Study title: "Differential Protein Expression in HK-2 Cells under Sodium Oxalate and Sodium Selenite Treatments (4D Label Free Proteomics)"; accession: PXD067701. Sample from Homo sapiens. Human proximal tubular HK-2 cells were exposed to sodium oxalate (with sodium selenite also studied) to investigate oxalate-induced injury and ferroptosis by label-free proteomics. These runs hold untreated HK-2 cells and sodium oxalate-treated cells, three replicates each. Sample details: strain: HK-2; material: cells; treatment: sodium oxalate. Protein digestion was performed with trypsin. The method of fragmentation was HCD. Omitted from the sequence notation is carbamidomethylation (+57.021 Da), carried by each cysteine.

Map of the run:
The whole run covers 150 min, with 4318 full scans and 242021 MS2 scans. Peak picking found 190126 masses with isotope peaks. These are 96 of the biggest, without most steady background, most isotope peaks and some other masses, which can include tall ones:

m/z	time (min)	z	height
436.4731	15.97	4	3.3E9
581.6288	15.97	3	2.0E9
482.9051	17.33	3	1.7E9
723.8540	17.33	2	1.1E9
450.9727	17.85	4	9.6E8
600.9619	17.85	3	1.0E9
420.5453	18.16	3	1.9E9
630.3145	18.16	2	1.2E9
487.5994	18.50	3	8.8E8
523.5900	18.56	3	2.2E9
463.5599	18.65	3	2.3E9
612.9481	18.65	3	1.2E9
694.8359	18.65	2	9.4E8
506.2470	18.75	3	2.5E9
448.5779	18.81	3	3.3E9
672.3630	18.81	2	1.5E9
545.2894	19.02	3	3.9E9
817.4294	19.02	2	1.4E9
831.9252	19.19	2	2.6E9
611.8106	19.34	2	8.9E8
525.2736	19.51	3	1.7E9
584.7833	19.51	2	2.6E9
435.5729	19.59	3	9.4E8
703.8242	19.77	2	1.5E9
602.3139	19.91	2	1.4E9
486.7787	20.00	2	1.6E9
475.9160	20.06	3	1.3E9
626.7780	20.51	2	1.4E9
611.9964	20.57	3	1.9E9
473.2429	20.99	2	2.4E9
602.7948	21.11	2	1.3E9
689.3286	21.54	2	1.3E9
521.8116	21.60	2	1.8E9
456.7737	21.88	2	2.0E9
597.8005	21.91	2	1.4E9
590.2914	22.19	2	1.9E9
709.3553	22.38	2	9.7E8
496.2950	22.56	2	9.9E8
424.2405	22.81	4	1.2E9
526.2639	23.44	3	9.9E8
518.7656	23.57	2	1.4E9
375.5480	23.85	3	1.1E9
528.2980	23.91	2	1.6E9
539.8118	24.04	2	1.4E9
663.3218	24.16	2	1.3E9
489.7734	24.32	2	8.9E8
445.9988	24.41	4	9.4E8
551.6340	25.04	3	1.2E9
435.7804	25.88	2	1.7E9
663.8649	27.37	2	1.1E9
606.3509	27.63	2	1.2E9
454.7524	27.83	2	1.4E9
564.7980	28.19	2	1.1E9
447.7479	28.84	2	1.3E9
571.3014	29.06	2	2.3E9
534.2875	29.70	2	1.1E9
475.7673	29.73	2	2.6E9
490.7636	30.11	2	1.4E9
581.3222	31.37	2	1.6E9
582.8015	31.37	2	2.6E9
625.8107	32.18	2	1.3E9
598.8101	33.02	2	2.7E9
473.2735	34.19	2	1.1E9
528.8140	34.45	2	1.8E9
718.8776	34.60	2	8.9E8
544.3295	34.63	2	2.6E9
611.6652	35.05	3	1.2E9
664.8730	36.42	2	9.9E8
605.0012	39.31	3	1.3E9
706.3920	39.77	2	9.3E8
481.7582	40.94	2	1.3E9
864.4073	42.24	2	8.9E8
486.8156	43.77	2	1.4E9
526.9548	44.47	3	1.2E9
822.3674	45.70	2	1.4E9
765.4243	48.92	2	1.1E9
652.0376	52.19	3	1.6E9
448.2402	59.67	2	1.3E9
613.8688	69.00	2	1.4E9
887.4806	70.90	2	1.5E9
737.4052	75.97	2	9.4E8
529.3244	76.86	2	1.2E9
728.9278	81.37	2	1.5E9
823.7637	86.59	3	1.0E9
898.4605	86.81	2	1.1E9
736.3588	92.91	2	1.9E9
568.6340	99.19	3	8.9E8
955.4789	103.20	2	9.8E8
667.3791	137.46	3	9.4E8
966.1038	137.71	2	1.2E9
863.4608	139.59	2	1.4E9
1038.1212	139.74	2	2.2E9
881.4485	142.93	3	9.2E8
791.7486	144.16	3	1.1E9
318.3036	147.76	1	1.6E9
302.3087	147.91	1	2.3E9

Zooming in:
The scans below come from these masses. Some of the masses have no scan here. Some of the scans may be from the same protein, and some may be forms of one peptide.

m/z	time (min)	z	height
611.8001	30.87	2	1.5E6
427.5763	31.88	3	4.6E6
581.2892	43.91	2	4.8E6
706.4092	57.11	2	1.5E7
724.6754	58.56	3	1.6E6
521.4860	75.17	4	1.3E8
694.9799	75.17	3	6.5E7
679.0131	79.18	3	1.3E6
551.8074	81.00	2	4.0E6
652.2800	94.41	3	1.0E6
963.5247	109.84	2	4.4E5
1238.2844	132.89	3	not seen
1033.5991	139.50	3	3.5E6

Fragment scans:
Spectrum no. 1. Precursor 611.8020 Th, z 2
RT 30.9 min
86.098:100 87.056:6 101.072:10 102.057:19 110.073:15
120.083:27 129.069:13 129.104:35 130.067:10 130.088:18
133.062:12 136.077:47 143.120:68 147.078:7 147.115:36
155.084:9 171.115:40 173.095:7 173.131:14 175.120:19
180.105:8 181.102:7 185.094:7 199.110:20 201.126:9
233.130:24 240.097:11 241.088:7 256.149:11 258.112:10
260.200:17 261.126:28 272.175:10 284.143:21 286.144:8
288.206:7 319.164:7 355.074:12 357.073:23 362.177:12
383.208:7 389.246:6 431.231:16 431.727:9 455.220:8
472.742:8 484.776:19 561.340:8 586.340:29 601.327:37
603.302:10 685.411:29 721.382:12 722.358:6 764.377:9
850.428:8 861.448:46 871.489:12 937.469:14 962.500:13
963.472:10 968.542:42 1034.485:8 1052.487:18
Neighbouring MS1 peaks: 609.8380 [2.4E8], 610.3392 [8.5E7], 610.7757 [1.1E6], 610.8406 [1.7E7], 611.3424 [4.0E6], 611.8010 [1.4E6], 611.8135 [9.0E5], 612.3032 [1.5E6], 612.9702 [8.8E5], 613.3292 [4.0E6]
Ions assigned:
86.098,Imm-L/I
102.057,Imm-E
120.083,Imm-F
129.104,y1-H2O
130.088,y1-NH3
143.120,a2
147.115,y1
171.115,b2
260.200,y2
286.144,b3
561.340,y5
721.382,y6
850.428,y7
937.469,y8
1034.485,y9-H2O
1052.487,y9
Proposed sequence: GIDSECGPFIK
Confidence: confident

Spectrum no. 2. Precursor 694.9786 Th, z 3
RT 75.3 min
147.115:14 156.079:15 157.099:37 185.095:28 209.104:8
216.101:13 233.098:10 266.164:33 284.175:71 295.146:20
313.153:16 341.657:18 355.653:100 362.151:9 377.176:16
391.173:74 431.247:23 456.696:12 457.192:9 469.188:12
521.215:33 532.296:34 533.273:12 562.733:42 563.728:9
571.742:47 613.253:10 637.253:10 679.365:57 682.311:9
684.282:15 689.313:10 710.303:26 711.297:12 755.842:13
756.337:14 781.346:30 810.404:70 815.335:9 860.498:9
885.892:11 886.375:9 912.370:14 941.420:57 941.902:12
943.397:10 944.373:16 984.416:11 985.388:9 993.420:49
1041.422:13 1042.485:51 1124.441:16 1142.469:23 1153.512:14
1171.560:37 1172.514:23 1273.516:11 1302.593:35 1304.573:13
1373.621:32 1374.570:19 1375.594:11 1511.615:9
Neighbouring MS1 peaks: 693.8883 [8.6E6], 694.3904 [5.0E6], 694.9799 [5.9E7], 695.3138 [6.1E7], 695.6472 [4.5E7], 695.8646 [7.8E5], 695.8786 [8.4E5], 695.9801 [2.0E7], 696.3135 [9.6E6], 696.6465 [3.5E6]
Ions assigned:
147.115,y1
157.099,a2
185.095,b2
209.104,internal-HA
216.101,internal-SQ
233.098,internal-TM
266.164,y2-H2O
284.175,y2
295.146,b3-H2O
313.153,b3
355.653,b6++
391.173,b7++
431.247,y3
456.696,b8++
469.188,internal-MEHA
521.215,b9++
532.296,y4
562.733,b10-H2O++
571.742,b10++
637.253,b11++
679.365,y5
710.303,b6
755.842,y12++
756.337,y12++ 13C
781.346,b7
810.404,y6
885.892,y14++
912.370,b8
984.416,y16-H2O++
993.420,y16++
1041.422,b9
1042.485,y8
1142.469,b10
1153.512,y9-H2O
1273.516,b11
1302.593,y10
1373.621,y11
Proposed sequence: PSQMEHAMETMMFTFHK
Confidence: confident

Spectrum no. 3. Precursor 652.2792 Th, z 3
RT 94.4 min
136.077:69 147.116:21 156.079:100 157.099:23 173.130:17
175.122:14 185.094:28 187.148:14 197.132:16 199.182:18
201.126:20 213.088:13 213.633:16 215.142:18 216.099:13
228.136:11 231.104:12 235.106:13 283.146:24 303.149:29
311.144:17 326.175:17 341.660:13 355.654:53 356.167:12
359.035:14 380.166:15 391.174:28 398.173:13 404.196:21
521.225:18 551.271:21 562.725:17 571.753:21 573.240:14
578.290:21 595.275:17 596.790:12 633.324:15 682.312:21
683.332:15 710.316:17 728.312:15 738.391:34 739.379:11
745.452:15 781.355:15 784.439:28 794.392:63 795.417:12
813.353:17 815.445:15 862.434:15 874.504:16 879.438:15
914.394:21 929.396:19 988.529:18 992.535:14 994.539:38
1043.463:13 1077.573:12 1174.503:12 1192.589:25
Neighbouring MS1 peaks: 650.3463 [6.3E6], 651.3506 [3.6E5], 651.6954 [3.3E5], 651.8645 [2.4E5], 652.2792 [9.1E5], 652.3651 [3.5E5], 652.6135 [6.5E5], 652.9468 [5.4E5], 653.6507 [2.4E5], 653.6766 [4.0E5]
Relative to scan 2, this peptide measures about 128.10 Da lighter. Recurring here: scan 2's b2, b6++ and b7++. Shifted by that mass: that scan's y2 to 156.079 (y1 here), y3 to 303.149 (y2 here), y4 to 404.196 (y3 here), y5 to 551.271 (y4 here), y6 to 682.312 (y5 here).
Ions assigned:
156.079,y1
157.099,a2
185.094,b2
303.149,y2
341.660,y5++
355.654,b6++
380.166,internal-MFT
391.174,b7++
398.173,y6-H2O++
404.196,y3
551.271,y4
573.240,b5
682.312,y5
813.353,y6
914.394,y7
929.396,y15++
1174.503,y9
Proposed sequence: PSQMEHAMETMMFTFH
Confidence: confident

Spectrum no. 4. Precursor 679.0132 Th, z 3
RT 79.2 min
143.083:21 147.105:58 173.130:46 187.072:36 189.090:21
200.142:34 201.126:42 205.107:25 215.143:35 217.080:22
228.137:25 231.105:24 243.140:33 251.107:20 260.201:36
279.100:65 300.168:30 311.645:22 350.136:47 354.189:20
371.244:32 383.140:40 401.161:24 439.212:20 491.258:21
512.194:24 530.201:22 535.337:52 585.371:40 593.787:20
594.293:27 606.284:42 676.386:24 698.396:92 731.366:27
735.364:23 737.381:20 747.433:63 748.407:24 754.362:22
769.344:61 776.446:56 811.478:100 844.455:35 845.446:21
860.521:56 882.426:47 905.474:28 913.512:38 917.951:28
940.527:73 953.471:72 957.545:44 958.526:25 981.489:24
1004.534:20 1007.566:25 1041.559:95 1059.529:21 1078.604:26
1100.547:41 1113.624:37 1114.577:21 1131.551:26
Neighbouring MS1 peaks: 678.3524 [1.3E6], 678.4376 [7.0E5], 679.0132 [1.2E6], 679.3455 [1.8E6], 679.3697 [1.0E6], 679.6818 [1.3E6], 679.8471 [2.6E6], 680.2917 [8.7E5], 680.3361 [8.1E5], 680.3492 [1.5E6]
Ions assigned:
173.130,a2
201.126,b2
491.258,y4
606.284,y5
769.344,y6
882.426,y7
917.951,y15++
953.471,y8
1100.547,y9
Proposed sequence: ISPLCHNLFALYDENTK
Confidence: fairly confident

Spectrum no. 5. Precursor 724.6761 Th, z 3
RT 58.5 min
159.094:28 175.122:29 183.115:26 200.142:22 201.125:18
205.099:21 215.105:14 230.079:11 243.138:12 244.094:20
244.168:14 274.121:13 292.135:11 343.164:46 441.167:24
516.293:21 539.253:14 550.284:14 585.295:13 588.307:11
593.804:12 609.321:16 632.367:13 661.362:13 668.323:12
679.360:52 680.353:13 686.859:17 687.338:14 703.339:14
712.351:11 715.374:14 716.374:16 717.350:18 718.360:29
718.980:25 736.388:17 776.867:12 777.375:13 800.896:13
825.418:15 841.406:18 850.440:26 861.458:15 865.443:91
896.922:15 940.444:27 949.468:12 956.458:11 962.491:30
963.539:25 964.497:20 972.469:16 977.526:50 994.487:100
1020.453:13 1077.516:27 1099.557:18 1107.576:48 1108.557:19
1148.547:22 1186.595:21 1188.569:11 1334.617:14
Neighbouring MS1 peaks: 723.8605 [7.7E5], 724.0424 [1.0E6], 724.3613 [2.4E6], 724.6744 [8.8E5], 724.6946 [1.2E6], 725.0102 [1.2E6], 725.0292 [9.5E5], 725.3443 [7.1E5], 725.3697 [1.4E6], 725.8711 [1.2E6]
Ions assigned:
159.094,Imm-W
175.122,y1
205.099,b2
274.121,b3-H2O
292.135,b3
539.253,y9++
703.339,y12++
718.980,p-NH3+++
776.867,y13++
777.375,y13++ 13C
825.418,y7
841.406,y14++
896.922,y15-NH3++
940.444,y8
1077.516,y9
1148.547,y10
1334.617,y11
Proposed sequence: FGSAQEFAWAHDSSEYAIR
Confidence: confident

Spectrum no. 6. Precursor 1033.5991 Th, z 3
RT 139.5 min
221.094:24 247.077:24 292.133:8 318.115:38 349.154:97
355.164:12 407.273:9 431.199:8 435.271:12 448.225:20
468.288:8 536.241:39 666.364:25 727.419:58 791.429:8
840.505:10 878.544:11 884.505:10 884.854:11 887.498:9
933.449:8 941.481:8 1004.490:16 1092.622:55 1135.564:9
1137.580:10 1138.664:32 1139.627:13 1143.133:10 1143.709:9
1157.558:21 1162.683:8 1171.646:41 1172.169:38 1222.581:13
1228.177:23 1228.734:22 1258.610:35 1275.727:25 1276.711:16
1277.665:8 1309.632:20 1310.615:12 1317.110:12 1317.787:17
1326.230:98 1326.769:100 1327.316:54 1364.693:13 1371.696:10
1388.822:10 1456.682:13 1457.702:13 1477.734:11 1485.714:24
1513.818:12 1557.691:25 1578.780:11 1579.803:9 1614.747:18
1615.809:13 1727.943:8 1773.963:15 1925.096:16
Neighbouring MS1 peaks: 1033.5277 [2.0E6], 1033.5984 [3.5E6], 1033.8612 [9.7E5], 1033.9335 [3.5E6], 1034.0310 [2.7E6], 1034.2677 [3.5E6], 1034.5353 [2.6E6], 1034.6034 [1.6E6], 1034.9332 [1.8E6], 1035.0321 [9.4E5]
Ions assigned:
221.094,b2
349.154,b3
431.199,b4-NH3
448.225,b4
468.288,y9-H2O++
727.419,y7
840.505,y8
887.498,y17++
1092.622,y21++
1138.664,y11
1143.133,y22++
1162.683,y23-H2O++
1171.646,y23++
1275.727,y12
1276.711,b25-H2O++
1317.787,y26-NH3++
1388.822,y13
1773.963,y17
Proposed sequence: GYQVPVLGTPSLLGQSLLHGQLIPTTGPVR
Confidence: fairly confident

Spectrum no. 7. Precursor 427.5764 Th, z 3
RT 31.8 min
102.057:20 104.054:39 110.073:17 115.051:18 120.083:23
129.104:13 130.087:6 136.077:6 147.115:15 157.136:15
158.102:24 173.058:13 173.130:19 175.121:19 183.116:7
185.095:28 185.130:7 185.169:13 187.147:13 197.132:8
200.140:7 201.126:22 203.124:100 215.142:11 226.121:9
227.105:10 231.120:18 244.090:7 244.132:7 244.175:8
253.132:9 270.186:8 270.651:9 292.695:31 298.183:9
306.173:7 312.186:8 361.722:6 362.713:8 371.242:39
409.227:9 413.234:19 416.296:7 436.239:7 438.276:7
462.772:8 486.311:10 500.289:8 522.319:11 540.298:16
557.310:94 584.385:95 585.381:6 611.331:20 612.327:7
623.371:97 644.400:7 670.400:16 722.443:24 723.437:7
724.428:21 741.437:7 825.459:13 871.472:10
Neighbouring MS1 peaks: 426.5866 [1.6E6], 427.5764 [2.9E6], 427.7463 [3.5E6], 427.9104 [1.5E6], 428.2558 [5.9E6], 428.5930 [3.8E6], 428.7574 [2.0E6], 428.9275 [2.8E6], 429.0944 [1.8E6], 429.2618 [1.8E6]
Ions assigned:
102.057,Imm-E
110.073,Imm-H
115.051,b2
175.121,y1
244.090,b3
270.651,y4++
306.173,y5++
362.713,y6++
413.234,y7++
462.772,y8++
540.298,y4
611.331,y5
724.428,y6
825.459,y7
Proposed sequence: GGEIVTIAHLDR
Confidence: fairly confident

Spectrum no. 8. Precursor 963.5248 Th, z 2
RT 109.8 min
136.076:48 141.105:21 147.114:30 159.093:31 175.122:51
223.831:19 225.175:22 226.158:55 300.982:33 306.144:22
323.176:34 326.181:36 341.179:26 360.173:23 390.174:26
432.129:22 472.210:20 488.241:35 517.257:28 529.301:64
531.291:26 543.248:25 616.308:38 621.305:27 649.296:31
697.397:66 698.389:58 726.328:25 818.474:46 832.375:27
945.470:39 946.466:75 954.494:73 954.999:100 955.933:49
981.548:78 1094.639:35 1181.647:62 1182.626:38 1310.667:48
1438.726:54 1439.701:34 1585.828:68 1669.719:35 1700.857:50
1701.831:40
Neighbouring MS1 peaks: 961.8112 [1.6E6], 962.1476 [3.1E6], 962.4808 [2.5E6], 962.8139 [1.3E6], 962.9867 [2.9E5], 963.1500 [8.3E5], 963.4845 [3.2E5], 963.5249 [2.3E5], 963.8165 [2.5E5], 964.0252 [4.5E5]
Ions assigned:
136.076,Imm-Y
175.122,y1
226.158,b2
323.176,b3-H2O
341.179,b3
488.241,b4
616.308,b6
818.474,y8
832.375,b8
945.470,b9
954.494,p-H2O++
954.999,p-NH3++
981.548,y9
1094.639,y10
1181.647,y11
1585.828,y15
1700.857,y16
Proposed sequence: KPDFGAESIYGGFLLGVR
Confidence: confident

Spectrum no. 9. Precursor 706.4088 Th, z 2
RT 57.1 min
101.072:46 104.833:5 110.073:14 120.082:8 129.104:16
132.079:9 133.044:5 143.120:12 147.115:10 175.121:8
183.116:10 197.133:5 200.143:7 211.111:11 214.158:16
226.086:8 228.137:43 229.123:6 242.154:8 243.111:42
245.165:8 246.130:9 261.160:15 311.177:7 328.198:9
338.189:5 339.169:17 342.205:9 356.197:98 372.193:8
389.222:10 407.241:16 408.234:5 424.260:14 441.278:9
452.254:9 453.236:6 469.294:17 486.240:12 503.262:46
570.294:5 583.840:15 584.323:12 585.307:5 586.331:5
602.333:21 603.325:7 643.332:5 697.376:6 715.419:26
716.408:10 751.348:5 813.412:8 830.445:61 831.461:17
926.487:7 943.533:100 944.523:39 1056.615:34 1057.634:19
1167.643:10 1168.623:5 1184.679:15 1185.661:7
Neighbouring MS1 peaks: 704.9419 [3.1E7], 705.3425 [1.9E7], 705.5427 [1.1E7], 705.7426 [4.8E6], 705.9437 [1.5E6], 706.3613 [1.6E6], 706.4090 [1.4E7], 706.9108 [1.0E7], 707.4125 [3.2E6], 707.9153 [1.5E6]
Ions assigned:
101.072,Imm-Q
175.121,y1
200.143,a2
211.111,b2-NH3
228.137,b2
328.198,a3
338.189,b3-H2O
339.169,b3-NH3
356.197,b3
583.840,y10-H2O++
584.323,y10-NH3++
697.376,b6
715.419,y6
1056.615,y9
1167.643,y10-NH3
1184.679,y10
Proposed sequence: NLQPLMRSPISR
Confidence: leaning
Next best: NLQLPMRSPISR (doubtful)
These differ by one swap of neighbours.

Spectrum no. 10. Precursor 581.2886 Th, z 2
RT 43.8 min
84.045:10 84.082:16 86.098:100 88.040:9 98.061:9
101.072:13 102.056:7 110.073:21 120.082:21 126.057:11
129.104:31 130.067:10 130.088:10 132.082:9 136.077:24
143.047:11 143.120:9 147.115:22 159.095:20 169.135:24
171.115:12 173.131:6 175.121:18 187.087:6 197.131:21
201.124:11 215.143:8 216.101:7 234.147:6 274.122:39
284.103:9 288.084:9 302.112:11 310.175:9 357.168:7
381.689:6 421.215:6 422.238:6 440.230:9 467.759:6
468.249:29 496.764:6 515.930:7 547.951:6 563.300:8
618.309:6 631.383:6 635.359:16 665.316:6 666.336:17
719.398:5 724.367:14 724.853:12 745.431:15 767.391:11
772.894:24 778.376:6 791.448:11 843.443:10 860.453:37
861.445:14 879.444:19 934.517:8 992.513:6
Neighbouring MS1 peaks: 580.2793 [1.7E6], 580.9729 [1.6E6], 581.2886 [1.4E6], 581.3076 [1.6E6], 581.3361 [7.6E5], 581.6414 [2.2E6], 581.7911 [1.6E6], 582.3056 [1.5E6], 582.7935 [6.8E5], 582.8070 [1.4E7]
Ions assigned:
84.045,Imm-E-H2O
86.098,Imm-L/I
88.040,a1
102.056,Imm-E
159.095,Imm-W
175.121,y1
274.122,a2
284.103,b2-H2O
302.112,b2
631.383,y5
745.431,y6
860.453,y7
Proposed sequence: DWDNTELIR
Confidence: leaning

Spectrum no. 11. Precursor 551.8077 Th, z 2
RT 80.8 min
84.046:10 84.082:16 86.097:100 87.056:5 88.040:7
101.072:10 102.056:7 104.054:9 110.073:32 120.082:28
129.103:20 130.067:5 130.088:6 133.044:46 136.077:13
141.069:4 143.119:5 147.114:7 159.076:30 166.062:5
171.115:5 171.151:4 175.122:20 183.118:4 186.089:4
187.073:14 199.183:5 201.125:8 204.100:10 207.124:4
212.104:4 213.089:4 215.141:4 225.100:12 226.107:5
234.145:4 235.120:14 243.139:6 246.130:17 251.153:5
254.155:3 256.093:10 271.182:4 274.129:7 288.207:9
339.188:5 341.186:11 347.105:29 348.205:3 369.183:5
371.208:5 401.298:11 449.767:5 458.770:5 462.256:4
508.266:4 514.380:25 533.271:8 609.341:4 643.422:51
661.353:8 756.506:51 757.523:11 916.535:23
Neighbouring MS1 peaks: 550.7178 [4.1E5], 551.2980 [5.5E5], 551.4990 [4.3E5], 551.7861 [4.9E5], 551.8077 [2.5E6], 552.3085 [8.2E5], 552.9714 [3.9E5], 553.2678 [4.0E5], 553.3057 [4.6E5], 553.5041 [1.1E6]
Ions assigned:
84.046,Imm-E-H2O
86.097,Imm-L/I
88.040,a1
102.056,Imm-E
133.044,Imm-C(cam)
159.076,a2
175.122,y1
187.073,b2
215.141,internal-LE-CO
243.139,internal-LE
271.182,y2-NH3
288.207,y2
347.105,b3
401.298,y3
449.767,y7-H2O++
458.770,y7++
514.380,y4
643.422,y5
756.506,y6
916.535,y7
Proposed sequence: DACLELLIR
Confidence: confident

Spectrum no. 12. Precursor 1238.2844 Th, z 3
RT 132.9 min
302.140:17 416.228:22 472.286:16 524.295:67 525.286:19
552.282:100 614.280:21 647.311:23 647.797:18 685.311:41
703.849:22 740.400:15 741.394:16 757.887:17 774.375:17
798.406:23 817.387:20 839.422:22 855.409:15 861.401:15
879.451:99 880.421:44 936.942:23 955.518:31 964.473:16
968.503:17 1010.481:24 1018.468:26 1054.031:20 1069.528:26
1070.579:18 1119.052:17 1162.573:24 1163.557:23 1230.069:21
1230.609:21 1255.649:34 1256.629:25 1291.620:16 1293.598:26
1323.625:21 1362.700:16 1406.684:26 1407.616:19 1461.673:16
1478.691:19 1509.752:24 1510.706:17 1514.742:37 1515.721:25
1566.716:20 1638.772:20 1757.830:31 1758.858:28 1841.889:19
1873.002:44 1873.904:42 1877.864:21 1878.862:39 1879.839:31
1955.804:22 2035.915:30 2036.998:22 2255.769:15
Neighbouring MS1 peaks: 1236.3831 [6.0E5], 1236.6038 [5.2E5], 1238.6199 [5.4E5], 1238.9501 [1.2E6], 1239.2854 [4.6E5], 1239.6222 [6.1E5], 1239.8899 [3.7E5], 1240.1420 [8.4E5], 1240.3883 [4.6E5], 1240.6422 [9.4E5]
Ions assigned:
302.140,b3
552.282,b5
647.311,b11++
703.849,b12++
757.887,y12++
798.406,y13-H2O++
839.422,b15++
861.401,b8-H2O
879.451,y15++
936.942,y16++
955.518,y8
1018.468,y17++
1162.573,b10
1255.649,y10
1293.598,b11
1406.684,b12
1514.742,y12
1757.830,y15
2035.915,y17
Proposed sequence: SVDLHPTEPWMLASLYN[Deamidated]GSVCVWNHETQTLVK
Confidence: tentative
Next best: SVDLHPTEPWMLASLYNGSVCVWN[Deamidated]HETQTLVK (doubtful)
These differ only in where the modification sits.

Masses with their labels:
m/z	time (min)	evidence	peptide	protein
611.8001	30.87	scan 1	GIDSECGPFIK	JAK1
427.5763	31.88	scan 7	GGEIVTIAHLDR	COPB2
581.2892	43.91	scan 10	DWDNTELIR (uncertain)	COPB2, if the peptide is right
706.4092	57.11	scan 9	NLQPLMRSPISR (uncertain)	RBBP6, if the peptide is right
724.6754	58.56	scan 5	FGSAQEFAWAHDSSEYAIR	COPB2
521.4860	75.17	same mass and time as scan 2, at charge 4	PSQMEHAMETMMFTFHK	S100A10
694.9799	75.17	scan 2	PSQMEHAMETMMFTFHK	S100A10
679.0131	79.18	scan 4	ISPLCHNLFALYDENTK	JAK1
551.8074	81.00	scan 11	DACLELLIR	COPB2
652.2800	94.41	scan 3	PSQMEHAMETMMFTFH	S100A10
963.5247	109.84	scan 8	KPDFGAESIYGGFLLGVR	COPB2
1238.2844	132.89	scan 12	SVDLHPTEPWMLASLYN[Deamidated]GSVCVWNHETQTLVK (uncertain)	COPB2, if the peptide is right
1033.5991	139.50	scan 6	GYQVPVLGTPSLLGQSLLHGQLIPTTGPVR	RBBP6

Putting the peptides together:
- Scans 1 and 4: 2 peptides of Tyrosine-protein kinase JAK1 (JAK1, P23458). These scans cover residues 70-86 and 726-736 of its 1154 residues.
- Scans 2 and 3: 2 peptides of Protein S100-A10 (S100A10, P60903). These scans cover residues 2-18 of its 97 residues.
- Scans 5, 7, 8 and 11: 4 peptides of Coatomer subunit beta' (COPB2, P35606). These scans cover residues 388-406, 425-442, 548-559 and 739-747 of its 906 residues. Scans 10 and 12 may belong here too.